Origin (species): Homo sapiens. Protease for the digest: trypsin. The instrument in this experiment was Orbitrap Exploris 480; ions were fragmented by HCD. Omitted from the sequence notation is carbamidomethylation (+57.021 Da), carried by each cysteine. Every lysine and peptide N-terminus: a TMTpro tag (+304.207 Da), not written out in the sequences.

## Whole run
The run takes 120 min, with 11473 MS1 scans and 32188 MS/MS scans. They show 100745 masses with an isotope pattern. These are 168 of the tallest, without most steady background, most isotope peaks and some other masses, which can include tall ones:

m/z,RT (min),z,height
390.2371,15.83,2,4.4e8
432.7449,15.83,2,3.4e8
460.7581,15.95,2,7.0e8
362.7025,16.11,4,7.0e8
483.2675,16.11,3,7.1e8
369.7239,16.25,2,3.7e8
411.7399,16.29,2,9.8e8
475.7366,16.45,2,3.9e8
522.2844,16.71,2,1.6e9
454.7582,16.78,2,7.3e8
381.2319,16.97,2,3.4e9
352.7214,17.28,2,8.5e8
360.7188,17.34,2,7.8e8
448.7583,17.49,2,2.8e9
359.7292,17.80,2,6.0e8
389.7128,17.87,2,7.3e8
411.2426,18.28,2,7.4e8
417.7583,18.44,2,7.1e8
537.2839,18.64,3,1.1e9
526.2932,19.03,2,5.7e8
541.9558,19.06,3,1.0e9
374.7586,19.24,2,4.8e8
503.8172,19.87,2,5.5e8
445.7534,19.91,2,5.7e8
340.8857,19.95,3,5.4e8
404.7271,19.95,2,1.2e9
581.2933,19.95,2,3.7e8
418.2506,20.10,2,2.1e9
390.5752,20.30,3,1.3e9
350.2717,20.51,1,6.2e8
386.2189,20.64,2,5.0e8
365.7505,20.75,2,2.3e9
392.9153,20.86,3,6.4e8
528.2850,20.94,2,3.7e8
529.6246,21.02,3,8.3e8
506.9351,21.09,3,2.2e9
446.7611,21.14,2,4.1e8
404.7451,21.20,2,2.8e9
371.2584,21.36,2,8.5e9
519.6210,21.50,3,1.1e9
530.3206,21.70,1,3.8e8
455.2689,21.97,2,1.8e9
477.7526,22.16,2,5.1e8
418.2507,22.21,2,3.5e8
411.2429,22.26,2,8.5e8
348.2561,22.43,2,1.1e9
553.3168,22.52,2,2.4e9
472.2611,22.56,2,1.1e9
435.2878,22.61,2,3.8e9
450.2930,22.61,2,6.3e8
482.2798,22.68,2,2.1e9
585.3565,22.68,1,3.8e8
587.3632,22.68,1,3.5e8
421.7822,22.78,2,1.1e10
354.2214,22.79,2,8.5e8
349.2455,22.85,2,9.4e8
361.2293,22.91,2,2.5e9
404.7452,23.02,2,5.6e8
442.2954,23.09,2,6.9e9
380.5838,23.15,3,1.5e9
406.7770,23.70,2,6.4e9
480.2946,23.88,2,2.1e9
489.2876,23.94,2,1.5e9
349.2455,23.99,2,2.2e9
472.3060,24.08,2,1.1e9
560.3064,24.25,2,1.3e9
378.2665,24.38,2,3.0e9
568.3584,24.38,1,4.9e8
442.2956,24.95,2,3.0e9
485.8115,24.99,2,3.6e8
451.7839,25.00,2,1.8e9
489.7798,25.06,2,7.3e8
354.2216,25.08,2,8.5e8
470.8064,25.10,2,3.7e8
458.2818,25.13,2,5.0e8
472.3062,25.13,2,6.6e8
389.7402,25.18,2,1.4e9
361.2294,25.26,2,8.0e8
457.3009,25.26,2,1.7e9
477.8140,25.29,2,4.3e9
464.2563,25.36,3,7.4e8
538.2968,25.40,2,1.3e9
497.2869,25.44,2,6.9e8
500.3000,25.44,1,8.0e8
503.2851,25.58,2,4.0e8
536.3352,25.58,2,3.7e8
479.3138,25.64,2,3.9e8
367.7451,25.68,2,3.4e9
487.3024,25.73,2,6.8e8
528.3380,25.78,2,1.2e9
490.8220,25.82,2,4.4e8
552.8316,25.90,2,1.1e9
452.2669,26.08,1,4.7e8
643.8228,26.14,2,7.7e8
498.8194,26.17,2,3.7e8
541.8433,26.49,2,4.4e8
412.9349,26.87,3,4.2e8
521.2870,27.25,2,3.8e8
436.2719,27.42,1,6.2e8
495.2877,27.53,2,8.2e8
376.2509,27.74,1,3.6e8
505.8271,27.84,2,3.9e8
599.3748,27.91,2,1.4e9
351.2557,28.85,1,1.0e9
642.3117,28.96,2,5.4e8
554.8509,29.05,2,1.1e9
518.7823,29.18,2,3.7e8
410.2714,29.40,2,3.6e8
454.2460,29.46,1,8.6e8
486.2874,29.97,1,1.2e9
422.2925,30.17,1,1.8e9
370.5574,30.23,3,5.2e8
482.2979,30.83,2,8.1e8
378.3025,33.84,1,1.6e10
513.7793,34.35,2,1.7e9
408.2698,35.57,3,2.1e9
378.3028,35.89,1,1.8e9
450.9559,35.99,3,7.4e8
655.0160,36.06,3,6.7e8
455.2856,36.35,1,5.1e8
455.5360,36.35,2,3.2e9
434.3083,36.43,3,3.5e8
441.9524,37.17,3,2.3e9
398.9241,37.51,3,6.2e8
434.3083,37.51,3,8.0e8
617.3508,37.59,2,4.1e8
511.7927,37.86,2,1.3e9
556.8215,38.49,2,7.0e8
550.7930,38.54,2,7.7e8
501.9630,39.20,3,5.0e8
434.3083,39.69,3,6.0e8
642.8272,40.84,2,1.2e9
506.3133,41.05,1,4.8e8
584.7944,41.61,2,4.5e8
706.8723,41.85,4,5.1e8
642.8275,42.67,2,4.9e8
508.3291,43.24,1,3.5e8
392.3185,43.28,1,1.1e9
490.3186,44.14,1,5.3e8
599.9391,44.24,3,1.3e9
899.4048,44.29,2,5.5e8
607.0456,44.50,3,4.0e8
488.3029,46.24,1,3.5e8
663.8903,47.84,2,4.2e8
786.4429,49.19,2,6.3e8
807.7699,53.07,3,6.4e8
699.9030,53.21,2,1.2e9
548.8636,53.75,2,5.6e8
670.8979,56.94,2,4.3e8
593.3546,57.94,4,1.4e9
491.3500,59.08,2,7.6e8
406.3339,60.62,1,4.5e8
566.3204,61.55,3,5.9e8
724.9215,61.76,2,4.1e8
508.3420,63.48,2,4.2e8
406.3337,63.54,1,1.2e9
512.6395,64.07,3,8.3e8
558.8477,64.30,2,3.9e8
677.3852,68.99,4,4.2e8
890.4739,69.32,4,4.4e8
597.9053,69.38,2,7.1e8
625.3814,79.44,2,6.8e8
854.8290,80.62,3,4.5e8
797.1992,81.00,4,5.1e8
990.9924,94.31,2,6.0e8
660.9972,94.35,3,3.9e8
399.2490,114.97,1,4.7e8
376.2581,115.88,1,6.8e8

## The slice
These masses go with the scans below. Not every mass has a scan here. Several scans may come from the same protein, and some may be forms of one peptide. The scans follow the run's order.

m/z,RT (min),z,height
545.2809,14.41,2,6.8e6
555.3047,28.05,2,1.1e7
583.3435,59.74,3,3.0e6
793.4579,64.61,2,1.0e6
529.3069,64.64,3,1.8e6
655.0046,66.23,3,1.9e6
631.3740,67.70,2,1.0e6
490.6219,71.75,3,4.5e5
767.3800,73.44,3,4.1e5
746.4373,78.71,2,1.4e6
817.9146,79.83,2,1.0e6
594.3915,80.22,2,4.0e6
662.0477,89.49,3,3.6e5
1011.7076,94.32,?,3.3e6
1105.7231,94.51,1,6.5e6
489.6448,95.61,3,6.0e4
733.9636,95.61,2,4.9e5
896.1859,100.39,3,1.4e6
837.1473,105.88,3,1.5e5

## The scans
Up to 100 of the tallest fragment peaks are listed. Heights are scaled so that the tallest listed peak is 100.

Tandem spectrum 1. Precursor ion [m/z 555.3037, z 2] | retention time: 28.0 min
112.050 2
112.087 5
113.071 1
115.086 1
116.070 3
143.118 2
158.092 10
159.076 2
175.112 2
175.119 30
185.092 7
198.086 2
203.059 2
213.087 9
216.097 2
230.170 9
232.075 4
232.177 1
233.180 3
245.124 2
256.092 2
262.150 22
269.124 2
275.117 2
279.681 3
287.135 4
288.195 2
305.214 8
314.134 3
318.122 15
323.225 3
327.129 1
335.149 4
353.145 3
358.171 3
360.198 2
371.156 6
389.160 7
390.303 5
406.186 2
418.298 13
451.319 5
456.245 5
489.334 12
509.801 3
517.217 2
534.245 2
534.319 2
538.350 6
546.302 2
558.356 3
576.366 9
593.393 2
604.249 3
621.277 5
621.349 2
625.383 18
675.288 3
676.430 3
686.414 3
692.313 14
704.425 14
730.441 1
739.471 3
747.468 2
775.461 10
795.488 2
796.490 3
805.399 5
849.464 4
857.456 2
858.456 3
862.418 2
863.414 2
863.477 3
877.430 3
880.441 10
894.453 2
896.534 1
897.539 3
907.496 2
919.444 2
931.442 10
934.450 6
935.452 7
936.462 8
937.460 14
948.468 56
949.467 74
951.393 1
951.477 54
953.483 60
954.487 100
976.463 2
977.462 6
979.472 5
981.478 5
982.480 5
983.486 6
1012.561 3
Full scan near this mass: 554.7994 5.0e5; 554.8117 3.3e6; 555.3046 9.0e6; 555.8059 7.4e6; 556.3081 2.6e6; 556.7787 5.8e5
What each peak is: y1 +R (175.119), y2 +C (335.149), y3 +A (406.186), y4 +Q (534.245), y5 +S (621.277), y6 +A (692.313), b1 +L (418.298), b2 +A (489.334), b3 +S (576.366), b4 +Q (704.425), b5 +A (775.461), y1-17 (158.092), y2-17 (318.122), y3-17 (389.160), y4-17 (517.217), y5-17 (604.249), y6-17 (675.288), b3-18 (558.356), b4-18 (686.414), a1 (390.303), a4 (676.430), a5 (747.468), prec-18(2+) (546.302), int(ASQ-18) (269.124), int(ASQ) (287.135), int(ASQA) (358.171), R-17 immonium (112.087), intact tag (305.214)
Rank 1: LASQACR (confidence 0.99)

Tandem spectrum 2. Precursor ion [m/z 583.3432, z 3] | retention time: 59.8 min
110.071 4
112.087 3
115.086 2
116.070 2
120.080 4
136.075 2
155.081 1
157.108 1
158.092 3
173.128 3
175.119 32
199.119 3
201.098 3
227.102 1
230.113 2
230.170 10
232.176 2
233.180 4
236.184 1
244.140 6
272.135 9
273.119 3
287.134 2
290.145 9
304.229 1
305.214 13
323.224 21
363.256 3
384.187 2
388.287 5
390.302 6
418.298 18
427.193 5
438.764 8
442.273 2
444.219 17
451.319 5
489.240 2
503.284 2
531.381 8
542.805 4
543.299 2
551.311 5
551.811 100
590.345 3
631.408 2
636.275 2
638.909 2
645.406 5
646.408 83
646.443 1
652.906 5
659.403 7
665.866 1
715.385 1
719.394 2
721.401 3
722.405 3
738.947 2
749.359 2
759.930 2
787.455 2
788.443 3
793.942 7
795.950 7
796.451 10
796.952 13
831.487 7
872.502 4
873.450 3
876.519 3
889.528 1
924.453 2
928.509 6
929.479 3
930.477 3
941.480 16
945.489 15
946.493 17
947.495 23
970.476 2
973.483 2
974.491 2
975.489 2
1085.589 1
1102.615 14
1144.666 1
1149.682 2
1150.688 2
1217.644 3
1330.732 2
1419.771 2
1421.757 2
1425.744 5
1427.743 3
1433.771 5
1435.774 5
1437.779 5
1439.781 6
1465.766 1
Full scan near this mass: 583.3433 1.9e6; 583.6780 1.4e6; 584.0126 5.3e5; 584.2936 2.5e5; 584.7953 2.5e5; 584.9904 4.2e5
What each peak is: y1 +R (175.119), y2 +N[+0.9840] (290.145), y4 +PG (444.219), y5 +K (876.519), y5(2+) (438.764), y6(2+) +E (503.284), y7 +P (1102.615), y7(2+) (551.811), y8 +D (1217.644), y9 +L (1330.732), y9(2+) (665.866), b1 +L (418.298), b2 +L (531.381), b3 +D (646.408), b5 +PE (872.502), b6(2+) +K (652.906), b9(2+) +PGN[+0.9840] (787.455), y1-18 (157.108), y1-17 (158.092), y2-18 (272.135), y2-17 (273.119), y4-17 (427.193), y7-17 (1085.589), y7-18(2+) (542.805), y7-17(2+) (543.299), a1 (390.302), int(PG) (155.081), int(PE) (227.102), int(PEK) (659.403), int(PEKPGN[+0.9840]) (928.509), R-17 immonium (112.087), intact tag (305.214)
Rank 1: LLDPEKPGN[+0.9840]R (confidence 0.99)

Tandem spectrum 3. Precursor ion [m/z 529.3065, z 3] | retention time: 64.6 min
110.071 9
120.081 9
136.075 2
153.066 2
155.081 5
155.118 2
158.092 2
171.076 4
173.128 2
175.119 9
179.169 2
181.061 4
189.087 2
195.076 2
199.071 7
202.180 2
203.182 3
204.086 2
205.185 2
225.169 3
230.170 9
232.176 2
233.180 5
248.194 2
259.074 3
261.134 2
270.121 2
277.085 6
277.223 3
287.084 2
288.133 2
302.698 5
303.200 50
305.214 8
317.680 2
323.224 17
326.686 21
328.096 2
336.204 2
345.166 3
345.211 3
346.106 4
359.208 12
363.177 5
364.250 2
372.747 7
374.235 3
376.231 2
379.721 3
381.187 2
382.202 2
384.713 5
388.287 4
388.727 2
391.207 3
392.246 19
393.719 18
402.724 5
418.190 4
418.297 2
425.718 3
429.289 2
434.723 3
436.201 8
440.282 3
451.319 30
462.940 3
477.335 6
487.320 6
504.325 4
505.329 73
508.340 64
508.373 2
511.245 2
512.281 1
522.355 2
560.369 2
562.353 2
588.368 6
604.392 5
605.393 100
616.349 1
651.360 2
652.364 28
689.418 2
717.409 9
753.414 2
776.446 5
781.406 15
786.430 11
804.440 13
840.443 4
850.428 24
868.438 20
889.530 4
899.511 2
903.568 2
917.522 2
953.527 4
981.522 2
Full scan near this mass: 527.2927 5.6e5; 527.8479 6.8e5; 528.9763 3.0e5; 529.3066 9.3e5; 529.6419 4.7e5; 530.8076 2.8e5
What each peak is: y1 +K (451.319), y2 +G (508.340), y3 +P (605.393), y3(2+) (303.200), b1 +S (392.246), b2 +L (505.329), b3 +M[+15.9949] (652.364), b4 +E (781.406), b5 +S (868.438), b6 +L (981.522), y3-17 (588.368), y6-17 (917.522), b2-18 (487.320), b4-64 (717.409), b5-64 (804.440), b5-18 (850.428), a1 (364.250), a2 (477.335), a4 (753.414), a5 (840.443), a6 (953.527), int(PG) (155.081), int(M[+15.9949]E-18) (259.074), int(M[+15.9949]E) (277.085), intact tag (305.214)
Rank 1: SLM[+15.9949]ESLPGK (confidence 0.99)

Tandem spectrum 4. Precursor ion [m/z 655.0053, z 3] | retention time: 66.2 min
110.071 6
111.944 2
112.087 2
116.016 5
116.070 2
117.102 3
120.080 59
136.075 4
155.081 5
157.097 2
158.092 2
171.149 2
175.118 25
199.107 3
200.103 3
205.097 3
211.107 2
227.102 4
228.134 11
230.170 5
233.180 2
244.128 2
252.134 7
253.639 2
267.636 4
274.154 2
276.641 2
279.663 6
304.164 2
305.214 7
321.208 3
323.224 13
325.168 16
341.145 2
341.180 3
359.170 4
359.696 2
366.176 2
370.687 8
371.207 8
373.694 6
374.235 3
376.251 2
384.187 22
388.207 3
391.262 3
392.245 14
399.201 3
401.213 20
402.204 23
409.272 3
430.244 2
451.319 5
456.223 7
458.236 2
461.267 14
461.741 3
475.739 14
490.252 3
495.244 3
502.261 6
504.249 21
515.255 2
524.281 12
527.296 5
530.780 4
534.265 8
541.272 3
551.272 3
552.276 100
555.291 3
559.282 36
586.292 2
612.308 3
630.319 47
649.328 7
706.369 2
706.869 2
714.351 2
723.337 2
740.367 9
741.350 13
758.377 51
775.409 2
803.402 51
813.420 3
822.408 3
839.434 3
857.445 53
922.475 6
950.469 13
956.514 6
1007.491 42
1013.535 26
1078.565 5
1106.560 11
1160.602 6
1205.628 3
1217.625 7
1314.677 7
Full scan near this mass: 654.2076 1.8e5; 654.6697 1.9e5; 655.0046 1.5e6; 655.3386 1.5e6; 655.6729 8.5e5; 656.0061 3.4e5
What each peak is: y1 +R (175.118), y2 +E (304.164), y3 +P (401.213), y4 +T (502.261), y5 +G (559.282), y6 +A (630.319), y7 +Q (758.377), y8 +V (857.445), y9 +V (956.514), y10 +G (1013.535), y11 +F (1160.602), y12 +G (1217.625), y13 +P (1314.677), y14(2+) +P (706.369), b1 +S (392.245), b2 +C (552.276), b3 +P (649.328), b5 +PG (803.402), b6 +F (950.469), b7 +G (1007.491), b8 +V (1106.560), b9 +V (1205.628), y1-17 (158.092), y3-17 (384.187), y5-18 (541.272), y6-18 (612.308), y7-18 (740.367), y7-17 (741.350), y7-18(2+) (370.687), y8-18 (839.434), b2-18 (534.265), a2 (524.281), a5 (775.409), a6 (922.475), a8 (1078.565), int(PG) (155.081), int(GV) (157.097), int(TP) (199.107), int(QA) (200.103), int(GF) (205.097), int(PE) (227.102), int(VQ) (228.134), int(PPG) (252.134), int(PGFG) (359.170), int(PPGF) (399.201), int(PPGFG) (456.223), int(PGFGV) (458.236), int(PPGFGV) (555.291), R-17 immonium (112.087), F immonium (120.080), intact tag (305.214), y14(2+) isotope (706.869)
Rank 1: SCPPGFGVVQAGTPER (confidence 0.99)

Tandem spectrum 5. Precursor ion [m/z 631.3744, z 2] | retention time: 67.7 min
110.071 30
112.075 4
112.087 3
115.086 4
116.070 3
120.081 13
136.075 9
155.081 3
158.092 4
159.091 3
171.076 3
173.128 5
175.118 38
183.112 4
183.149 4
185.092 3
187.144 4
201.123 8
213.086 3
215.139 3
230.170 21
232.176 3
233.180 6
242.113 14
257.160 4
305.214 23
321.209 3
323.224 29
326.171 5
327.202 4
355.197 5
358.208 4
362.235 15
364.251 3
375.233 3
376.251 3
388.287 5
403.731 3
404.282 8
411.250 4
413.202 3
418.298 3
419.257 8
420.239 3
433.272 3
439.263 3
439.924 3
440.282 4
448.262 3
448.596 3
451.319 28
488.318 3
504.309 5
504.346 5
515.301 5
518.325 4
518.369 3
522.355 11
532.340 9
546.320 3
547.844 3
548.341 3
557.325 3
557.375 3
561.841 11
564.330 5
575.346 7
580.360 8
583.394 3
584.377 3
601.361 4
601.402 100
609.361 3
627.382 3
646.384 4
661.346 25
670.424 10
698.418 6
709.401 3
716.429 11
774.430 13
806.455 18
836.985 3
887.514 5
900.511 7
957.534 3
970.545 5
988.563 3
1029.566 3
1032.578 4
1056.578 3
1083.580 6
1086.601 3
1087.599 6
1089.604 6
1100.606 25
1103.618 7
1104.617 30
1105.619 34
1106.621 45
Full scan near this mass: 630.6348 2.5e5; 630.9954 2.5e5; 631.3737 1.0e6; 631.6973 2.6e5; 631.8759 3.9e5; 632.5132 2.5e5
What each peak is: y1 +R (175.118), y3 +TV (375.233), y4 +L (488.318), y5 +L (601.402), y6 +D (716.429), y8 +PS (900.511), b1 +G (362.235), b3 +PS (546.320), b4 +D (661.346), b5 +L (774.430), b6 +L (887.514), b7 +T (988.563), y1-17 (158.092), y2-17 (257.160), y3-17 (358.208), y5-18 (583.394), y5-17 (584.377), y6-18 (698.418), b7-18 (970.545), a3 (518.325), int(PSDL) (413.202), R-17 immonium (112.087), intact tag (305.214)
Rank 1: GPSDLLTVR (confidence 0.99)

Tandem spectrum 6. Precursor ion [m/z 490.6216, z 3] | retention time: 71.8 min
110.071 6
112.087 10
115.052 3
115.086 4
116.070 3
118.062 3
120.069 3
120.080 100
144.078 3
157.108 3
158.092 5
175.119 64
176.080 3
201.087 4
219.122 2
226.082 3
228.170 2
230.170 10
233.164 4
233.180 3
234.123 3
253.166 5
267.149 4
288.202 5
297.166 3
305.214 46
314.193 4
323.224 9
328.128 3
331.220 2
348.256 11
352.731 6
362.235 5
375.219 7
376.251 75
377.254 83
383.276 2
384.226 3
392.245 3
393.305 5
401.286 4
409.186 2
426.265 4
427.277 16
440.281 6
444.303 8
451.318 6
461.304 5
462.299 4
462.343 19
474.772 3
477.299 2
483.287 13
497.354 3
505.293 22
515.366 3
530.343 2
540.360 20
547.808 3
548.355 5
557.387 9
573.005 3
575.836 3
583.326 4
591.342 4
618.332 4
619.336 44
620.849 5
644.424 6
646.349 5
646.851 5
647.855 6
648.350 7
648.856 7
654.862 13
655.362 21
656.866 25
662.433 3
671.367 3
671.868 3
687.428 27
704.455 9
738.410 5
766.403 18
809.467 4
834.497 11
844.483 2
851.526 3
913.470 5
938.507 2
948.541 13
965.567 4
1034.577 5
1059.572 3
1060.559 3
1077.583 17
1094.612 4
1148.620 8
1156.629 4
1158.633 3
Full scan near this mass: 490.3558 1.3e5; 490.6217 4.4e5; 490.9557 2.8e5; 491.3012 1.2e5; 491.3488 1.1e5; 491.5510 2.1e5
What each peak is: y1 +R (175.119), y2 +R (331.220), y3 +L (444.303), y4 +I (557.387), y5 +F (704.455), y5(2+) (352.731), y6 +F (851.526), y6(2+) (426.265), y7 +N (965.567), y7(2+) (483.287), y8 +E (1094.612), y8(2+) (547.808), b1 +A (376.251), b2 +E (505.293), b3 +N (619.336), b4 +F (766.403), b5 +F (913.470), y1-18 (157.108), y1-17 (158.092), y2-17 (314.193), y3-17 (427.277), y4-17 (540.360), y5-17 (687.428), y6-17 (834.497), y7-17 (948.541), y7-17(2+) (474.772), y8-17 (1077.583), a1 (348.256), a2 (477.299), a3 (591.342), a4 (738.410), int(ILR) (383.276), int(NFF) (409.186), int(FILR) (530.343), R-17 immonium (112.087), F immonium (120.080), intact tag (305.214)
Rank 1: AENFFILRR (confidence 0.99)

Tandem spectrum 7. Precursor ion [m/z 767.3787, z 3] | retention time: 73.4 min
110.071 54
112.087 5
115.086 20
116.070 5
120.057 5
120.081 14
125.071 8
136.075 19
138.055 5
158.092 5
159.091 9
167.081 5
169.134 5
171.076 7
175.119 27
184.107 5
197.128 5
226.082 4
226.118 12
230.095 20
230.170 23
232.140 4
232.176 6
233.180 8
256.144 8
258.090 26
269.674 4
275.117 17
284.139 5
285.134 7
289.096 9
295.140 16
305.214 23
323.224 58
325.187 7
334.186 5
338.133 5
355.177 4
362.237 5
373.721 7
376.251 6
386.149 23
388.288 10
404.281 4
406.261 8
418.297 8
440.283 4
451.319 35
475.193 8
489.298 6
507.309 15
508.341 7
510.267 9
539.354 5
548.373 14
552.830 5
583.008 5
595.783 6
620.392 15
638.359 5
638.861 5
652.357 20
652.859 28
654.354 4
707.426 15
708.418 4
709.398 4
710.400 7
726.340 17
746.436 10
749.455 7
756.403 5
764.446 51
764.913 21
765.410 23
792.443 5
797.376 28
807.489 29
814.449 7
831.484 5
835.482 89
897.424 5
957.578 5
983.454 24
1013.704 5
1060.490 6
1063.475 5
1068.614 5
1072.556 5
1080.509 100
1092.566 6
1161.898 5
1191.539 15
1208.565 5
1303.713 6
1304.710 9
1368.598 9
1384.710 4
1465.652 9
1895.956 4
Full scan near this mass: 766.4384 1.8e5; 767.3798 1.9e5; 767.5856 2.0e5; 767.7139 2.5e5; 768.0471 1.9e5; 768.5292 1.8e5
What each peak is: y1 +R (175.119), y4 +ATY (510.267), y6 +SE (726.340), y7 +A (797.376), y8 +W (983.454), y9 +P (1080.509), y10 +Q (1208.565), y11 +C (1368.598), y12 +P (1465.652), y16(2+) (897.424), b1 +T (406.261), b2 +T (507.309), b3 +L (620.392), b4 +S (707.426), b5 +G (764.446), b6 +A (835.482), b8 +PC (1092.566), y1-17 (158.092), y9-17 (1063.475), y10-17 (1191.539), y10-18(2+) (595.783), b2-18 (489.298), b5-18 (746.436), a6 (807.489), int(GAP) (226.118), int(PWA) (355.177), int(PCQ) (386.149), R-17 immonium (112.087), Y immonium (136.075), W immonium (159.091), intact tag (305.214)
Rank 1: TTLSGAPCQPWASEATYR (confidence 0.99)

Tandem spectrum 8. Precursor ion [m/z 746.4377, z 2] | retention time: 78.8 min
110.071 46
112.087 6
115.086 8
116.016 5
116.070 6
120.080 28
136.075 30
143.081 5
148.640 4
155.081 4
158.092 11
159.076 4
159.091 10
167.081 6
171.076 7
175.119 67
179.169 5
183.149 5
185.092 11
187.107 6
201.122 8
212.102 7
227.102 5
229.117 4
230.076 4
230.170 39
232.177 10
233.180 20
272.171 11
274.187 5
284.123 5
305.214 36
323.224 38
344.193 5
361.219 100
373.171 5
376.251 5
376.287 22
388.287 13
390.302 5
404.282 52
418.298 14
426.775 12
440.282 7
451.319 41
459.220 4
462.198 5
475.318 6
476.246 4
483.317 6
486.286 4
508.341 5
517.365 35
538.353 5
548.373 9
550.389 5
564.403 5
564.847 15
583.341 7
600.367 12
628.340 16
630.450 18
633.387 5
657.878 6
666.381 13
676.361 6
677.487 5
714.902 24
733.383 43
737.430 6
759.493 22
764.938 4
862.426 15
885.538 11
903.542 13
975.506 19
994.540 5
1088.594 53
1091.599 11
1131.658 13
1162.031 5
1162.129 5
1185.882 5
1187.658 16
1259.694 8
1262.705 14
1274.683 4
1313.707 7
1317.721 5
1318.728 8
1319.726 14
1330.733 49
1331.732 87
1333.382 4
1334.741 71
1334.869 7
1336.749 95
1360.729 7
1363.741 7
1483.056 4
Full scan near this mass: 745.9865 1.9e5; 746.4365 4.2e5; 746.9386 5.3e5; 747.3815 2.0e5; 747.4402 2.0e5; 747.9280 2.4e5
What each peak is: y1 +R (175.119), y2 +V (274.187), y3 +S (361.219), y4 +N[+0.9840] (476.246), y6 +SI (676.361), y7 +G (733.383), y8 +E (862.426), y9 +I (975.506), y10 +L (1088.594), b1 +V (404.282), b2 +L (517.365), b3 +I (630.450), b4 +E (759.493), b6 +GS (903.542), b8 +IN[+0.9840] (1131.658), y1-17 (158.092), y3-17 (344.193), y4-17 (459.220), b6-18 (885.538), a1 (376.287), prec-18(2+) (737.430), int(GSIN[+0.9840]) (373.171), R-17 immonium (112.087), intact tag (305.214)
Rank 1: VLIEGSIN[+0.9840]SVR (confidence 0.99)

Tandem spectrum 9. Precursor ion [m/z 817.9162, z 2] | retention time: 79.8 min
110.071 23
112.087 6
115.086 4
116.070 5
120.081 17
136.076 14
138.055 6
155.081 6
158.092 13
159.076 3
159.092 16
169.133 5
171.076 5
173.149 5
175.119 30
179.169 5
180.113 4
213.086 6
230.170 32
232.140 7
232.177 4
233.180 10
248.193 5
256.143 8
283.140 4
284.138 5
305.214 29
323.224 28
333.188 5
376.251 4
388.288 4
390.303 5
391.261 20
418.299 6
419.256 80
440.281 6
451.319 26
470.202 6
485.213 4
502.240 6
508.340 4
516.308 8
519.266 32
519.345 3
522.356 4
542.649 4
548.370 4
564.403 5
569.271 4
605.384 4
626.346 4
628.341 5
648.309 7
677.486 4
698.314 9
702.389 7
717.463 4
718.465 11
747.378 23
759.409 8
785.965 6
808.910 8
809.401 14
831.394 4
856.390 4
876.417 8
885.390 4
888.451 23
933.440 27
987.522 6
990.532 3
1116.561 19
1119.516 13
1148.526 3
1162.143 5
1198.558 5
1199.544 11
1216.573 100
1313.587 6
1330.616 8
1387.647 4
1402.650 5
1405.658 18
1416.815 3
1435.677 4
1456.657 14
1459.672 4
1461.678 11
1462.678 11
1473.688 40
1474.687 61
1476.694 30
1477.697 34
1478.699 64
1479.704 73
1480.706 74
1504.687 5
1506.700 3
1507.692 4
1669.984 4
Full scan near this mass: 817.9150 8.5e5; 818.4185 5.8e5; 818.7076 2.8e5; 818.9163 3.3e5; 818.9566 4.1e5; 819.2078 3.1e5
What each peak is: y1 +R (175.119), y2 +G (232.140), y3 +T (333.188), y4 +W (519.266), y5 +E (648.309), y6 +V (747.378), y7 +E (876.417), y8 +G (933.440), y9 +W (1119.516), y10 +P (1216.573), b1 +N (419.256), b2 +P (516.308), b3 +W (702.389), b4 +G (759.409), b5 +E (888.451), b6 +V (987.522), b7 +E (1116.561), y1-17 (158.092), y4-17 (502.240), y10-18 (1198.558), y10-17 (1199.544), a1 (391.261), prec-18(2+) (808.910), prec-17(2+) (809.401), int(PWGE) (470.202), int(PWGEV) (569.271), int(PWGEVE) (698.314), R-17 immonium (112.087), W immonium (159.092), intact tag (305.214)
Rank 1: NPWGEVEWTGR (confidence 0.99)

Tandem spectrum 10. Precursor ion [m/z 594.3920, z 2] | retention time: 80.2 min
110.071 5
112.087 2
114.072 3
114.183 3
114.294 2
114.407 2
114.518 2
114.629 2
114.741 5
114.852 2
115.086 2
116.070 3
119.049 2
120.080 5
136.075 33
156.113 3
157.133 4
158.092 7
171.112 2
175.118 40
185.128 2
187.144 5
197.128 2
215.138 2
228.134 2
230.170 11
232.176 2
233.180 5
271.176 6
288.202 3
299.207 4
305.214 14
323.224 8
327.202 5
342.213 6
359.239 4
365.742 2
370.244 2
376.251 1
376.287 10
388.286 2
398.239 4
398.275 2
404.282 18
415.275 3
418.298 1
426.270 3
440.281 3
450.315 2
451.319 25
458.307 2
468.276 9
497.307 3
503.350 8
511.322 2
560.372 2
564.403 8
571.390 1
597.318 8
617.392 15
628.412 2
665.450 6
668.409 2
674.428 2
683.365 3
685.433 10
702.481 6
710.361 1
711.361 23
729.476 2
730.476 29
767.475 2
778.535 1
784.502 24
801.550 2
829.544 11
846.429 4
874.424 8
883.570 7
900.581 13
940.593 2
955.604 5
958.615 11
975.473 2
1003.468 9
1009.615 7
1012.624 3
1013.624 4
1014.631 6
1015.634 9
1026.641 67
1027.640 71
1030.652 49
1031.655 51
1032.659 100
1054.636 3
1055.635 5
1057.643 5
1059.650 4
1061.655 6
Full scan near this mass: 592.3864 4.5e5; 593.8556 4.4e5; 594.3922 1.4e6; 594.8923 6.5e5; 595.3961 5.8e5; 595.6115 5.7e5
What each peak is: y1 +R (175.118), y2 +L (288.202), y3 +A (359.239), y4 +V (458.307), y5 +L (571.390), y6 +G (628.412), y7 +G (685.433), y8 +V (784.502), b1 +V (404.282), b2 +V (503.350), b3 +G (560.372), b4 +G (617.392), b5 +L (730.476), b6 +V (829.544), b7 +A (900.581), y1-17 (158.092), y2-17 (271.176), y3-17 (342.213), y7-17 (668.409), y8-17 (767.475), a1 (376.287), a5 (702.481), a6 (801.550), int(GGL) (228.134), int(VGGL) (327.202), R-17 immonium (112.087), intact tag (305.214)
Rank 1: VVGGLVALR (confidence 0.99)

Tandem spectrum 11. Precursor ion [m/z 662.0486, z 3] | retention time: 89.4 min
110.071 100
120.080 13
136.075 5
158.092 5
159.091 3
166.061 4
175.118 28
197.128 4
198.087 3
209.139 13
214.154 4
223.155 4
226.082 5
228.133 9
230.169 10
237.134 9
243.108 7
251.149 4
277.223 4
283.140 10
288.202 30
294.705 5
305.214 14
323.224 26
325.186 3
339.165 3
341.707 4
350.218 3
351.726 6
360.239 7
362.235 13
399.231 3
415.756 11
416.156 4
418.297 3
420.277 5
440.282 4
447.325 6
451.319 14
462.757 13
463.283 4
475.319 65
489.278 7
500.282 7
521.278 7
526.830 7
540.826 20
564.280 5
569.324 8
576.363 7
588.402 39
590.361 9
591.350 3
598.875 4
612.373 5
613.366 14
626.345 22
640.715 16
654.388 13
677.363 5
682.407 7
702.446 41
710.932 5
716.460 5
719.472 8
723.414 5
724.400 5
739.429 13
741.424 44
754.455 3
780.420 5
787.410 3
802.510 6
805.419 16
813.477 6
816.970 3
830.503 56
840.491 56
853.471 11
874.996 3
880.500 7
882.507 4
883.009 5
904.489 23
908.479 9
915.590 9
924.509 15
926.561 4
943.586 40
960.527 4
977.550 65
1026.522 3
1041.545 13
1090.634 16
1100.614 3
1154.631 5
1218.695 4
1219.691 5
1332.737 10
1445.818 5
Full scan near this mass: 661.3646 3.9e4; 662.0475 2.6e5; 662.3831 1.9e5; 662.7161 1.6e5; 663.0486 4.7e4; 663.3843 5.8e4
What each peak is: y1 +R (175.118), y2 +L (288.202), y4 +M[+15.9949]E (564.280), y5 +L (677.363), y6 +Q (805.419), y7 +V (904.489), y8 +H (1041.545), y8(2+) (521.278), y9 +L (1154.631), b1 +G (362.235), b2 +I (475.319), b3 +L (588.402), b4 +N (702.446), b5 +Q (830.503), b6 +L (943.586), b7(2+) +H (540.826), b8(2+) +V (590.361), b9(2+) +Q (654.388), b10(2+) +L (710.932), y1-17 (158.092), y3-18 (399.231), y4-64 (500.282), y5-64 (613.366), y6-64 (741.424), y6-18 (787.410), y7-64 (840.491), y8-64 (977.550), y8-64(2+) (489.278), y9-64 (1090.634), y10-64 (1218.695), y11-64 (1332.737), y12-64 (1445.818), b5-17 (813.477), b6-17 (926.561), a2 (447.325), a5 (802.510), a6 (915.590), prec-64(3+) (640.715), int(HV-28) (209.139), int(LH-28) (223.155), int(LN) (228.133), int(HV) (237.134), int(NQ) (243.108), int(LH) (251.149), int(LHV) (350.218), H immonium (110.071), intact tag (305.214), y10-64 isotope (1219.691)
Rank 1: GILNQLHVQLM[+15.9949]ELR (confidence 0.99)

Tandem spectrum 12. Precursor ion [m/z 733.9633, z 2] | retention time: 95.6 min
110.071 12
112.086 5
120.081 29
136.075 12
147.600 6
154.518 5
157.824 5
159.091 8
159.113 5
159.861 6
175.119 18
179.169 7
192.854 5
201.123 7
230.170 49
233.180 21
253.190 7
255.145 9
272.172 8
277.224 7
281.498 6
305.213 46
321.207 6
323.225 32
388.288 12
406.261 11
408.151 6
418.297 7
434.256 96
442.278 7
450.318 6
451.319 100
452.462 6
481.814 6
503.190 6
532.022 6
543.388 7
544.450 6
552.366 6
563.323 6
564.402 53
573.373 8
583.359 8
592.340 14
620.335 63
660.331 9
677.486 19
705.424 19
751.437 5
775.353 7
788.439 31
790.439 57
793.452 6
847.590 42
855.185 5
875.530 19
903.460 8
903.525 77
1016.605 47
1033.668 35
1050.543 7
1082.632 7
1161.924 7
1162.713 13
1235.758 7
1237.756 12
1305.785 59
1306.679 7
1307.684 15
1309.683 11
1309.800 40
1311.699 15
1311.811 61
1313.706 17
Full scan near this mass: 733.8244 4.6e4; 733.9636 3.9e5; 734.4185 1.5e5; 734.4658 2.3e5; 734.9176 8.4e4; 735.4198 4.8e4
What each peak is: y1 +K (451.319), y2 +I (564.402), y3 +L (677.486), y5 +LG (847.590), y6 +W (1033.668), b1 +E (434.256), b2 +W (620.335), b4 +LG (790.439), b5 +L (903.525), b6 +I (1016.605), a1 (406.261), a2 (592.340), a3 (705.424), a5 (875.530), W immonium (159.091), intact tag (305.213)
Rank 1: EWLGLIK (confidence 0.85)

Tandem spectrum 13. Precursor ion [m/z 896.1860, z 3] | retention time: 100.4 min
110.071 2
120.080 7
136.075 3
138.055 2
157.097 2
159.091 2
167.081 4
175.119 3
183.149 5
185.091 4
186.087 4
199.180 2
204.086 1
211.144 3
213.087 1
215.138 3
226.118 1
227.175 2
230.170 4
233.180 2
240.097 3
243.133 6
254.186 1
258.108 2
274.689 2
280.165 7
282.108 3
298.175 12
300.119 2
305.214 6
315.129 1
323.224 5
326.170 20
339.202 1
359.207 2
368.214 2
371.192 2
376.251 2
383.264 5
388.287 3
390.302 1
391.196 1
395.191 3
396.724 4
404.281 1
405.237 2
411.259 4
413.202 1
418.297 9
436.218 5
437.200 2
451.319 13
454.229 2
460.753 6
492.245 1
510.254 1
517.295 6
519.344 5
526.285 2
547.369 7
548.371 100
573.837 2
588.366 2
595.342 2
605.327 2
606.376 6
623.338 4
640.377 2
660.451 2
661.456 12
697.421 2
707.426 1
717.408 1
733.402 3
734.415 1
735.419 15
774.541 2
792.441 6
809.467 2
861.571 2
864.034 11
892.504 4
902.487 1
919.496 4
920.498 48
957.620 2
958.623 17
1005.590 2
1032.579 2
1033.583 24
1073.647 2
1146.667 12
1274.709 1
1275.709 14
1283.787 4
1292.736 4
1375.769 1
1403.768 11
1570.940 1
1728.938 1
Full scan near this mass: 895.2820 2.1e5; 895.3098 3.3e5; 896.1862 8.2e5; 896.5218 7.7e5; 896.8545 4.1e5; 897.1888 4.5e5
What each peak is: y1 +K (451.319), y2 +P (548.371), y2(2+) (274.689), y3 +I (661.456), y4 +L (774.541), y5 +S (861.571), y6 +P (958.623), y7 +D (1073.647), y9 +PL (1283.787), b1 +I (418.297), b2 +T (519.344), b3 +S (606.376), b4 +E (735.419), b5 +G (792.441), b6 +Q (920.498), b7 +I (1033.583), b8 +L (1146.667), b9 +E (1275.709), b10 +Q (1403.768), b13 +PLD (1728.938), y10-18(2+) (697.421), y16-17(2+) (1032.579), b3-18 (588.366), b4-18 (717.408), b6-18 (902.487), a1 (390.302), a4 (707.426), a6 (892.504), a7 (1005.590), a10 (1375.769), int(PS-28) (157.097), int(PS-18) (167.081), int(PL-28) (183.149), int(PS) (185.091), int(GQ) (186.087), int(IL-28) (199.180), int(PL) (211.144), int(DP) (213.087), int(LE-28) (215.138), int(QP) (226.118), int(IL) (227.175), int(EQ-18) (240.097), int(LE) (243.133), int(EQ) (258.108), int(PSL-18) (280.165), int(DPS-18) (282.108), int(PSL) (298.175), int(DPS) (300.119), int(EGQ) (315.129), int(PLD) (326.170), int(QPL) (339.202), int(LEQ) (371.192), int(PSLI) (411.259), int(LDPS) (413.202), int(QPLD) (454.229), int(PLDPS) (510.254), int(PLDPSL) (623.338), intact tag (305.214)
Rank 1: ITSEGQILEQPLDPSLIPK (confidence 0.99)

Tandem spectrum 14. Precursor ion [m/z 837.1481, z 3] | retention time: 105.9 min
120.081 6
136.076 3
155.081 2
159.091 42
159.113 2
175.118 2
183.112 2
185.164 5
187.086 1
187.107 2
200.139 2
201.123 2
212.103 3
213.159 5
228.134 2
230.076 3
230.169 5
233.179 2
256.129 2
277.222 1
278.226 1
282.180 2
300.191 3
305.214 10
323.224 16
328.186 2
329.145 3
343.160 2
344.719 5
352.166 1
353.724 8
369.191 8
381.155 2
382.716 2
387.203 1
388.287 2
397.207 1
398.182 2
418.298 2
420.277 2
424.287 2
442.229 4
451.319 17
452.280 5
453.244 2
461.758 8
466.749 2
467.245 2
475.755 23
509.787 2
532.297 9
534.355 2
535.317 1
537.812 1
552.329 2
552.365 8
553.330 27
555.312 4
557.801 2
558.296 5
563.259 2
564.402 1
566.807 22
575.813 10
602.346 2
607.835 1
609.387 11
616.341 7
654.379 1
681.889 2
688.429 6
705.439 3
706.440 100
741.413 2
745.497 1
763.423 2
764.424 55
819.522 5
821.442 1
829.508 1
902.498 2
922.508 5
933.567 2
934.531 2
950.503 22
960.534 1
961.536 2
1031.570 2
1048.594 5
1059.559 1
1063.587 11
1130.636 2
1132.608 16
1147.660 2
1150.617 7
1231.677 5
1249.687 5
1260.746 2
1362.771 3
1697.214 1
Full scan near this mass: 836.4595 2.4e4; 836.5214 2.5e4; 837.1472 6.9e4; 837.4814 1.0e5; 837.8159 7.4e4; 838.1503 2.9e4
What each peak is: y1 +K (451.319), y2 +T (552.365), y3 +G (609.387), y4 +P (706.440), y4(2+) (353.724), y5 +L (819.522), y6 +N (933.567), y7 +D (1048.594), y8 +V (1147.660), y9 +L (1260.746), b1 +F (452.280), b2 +T (553.330), b4 +PN (764.424), b5 +W (950.503), b6 +L (1063.587), b7 +S (1150.617), b8 +V (1249.687), b9 +L (1362.771), y2-18 (534.355), y4-18 (688.429), y4-18(2+) (344.719), y7-17 (1031.570), y8-17 (1130.636), b2-18 (535.317), b7-18 (1132.608), b8-18 (1231.677), a1 (424.287), a5 (922.508), int(PG) (155.081), int(SV-28) (159.113), int(LS-18) (183.112), int(VL-28) (185.164), int(SV) (187.107), int(NL-28) (200.139), int(LS) (201.123), int(PN) (212.103), int(VL) (213.159), int(NL) (228.134), int(DN) (230.076), int(PGT) (256.129), int(LSV-18) (282.180), int(LSV) (300.191), int(LVD) (328.186), int(VDN) (329.145), int(DNL) (343.160), int(WLS-18) (369.191), int(WLS) (387.203), int(PNW) (398.182), int(LVDN) (442.229), F immonium (120.081), W immonium (159.091), intact tag (305.214)
Rank 1: FTPNWLSVLVDNLPGTK (confidence 0.99)

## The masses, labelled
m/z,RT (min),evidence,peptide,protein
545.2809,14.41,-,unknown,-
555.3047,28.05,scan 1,LASQACR,F12
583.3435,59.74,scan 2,LLDPEKPGN[+0.9840]R,SULF1
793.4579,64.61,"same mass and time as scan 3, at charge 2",SLM[+15.9949]ESLPGK,TNFRSF11B
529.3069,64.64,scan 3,SLM[+15.9949]ESLPGK,TNFRSF11B
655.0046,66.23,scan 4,SCPPGFGVVQAGTPER,TNFRSF11B
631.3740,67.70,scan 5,GPSDLLTVR,SULF1
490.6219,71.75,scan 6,AENFFILRR,ARPC4
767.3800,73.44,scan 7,TTLSGAPCQPWASEATYR,F12
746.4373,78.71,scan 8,VLIEGSIN[+0.9840]SVR,ARPC4
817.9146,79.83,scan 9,NPWGEVEWTGR,CAPN2
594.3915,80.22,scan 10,VVGGLVALR,F12
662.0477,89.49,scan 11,GILNQLHVQLM[+15.9949]ELR,SULF1
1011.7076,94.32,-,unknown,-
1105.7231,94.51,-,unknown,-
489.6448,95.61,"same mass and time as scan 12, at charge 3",EWLGLIK,SULF1
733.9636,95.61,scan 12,EWLGLIK,SULF1
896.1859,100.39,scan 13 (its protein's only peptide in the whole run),ITSEGQILEQPLDPSLIPK,CCDC80 (rests on one peptide)
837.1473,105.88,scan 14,FTPNWLSVLVDNLPGTK,TNFRSF11B

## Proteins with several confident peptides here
- Scans 1, 7 and 10: 3 peptides of Coagulation factor XII (F12, P00748). These scans cover residues 173-179, 231-248 and 373-381 of its 615 residues.
- Scans 2, 5, 11 and 12: 4 peptides of Extracellular sulfatase Sulf-1 (SULF1, Q8IWU6). These scans cover residues 158-164, 388-397, 478-486 and 820-833 of its 871 residues.
- Scans 3, 4 and 14: 3 peptides of Tumor necrosis factor receptor superfamily member 11B (TNFRSF11B, O00300). These scans cover residues 123-138, 215-231 and 297-305 of its 401 residues.
- Scans 6 and 8: 2 peptides of Actin-related protein 2/3 complex subunit 4 (ARPC4, P59998). These scans cover residues 61-71 and 98-106 of its 168 residues.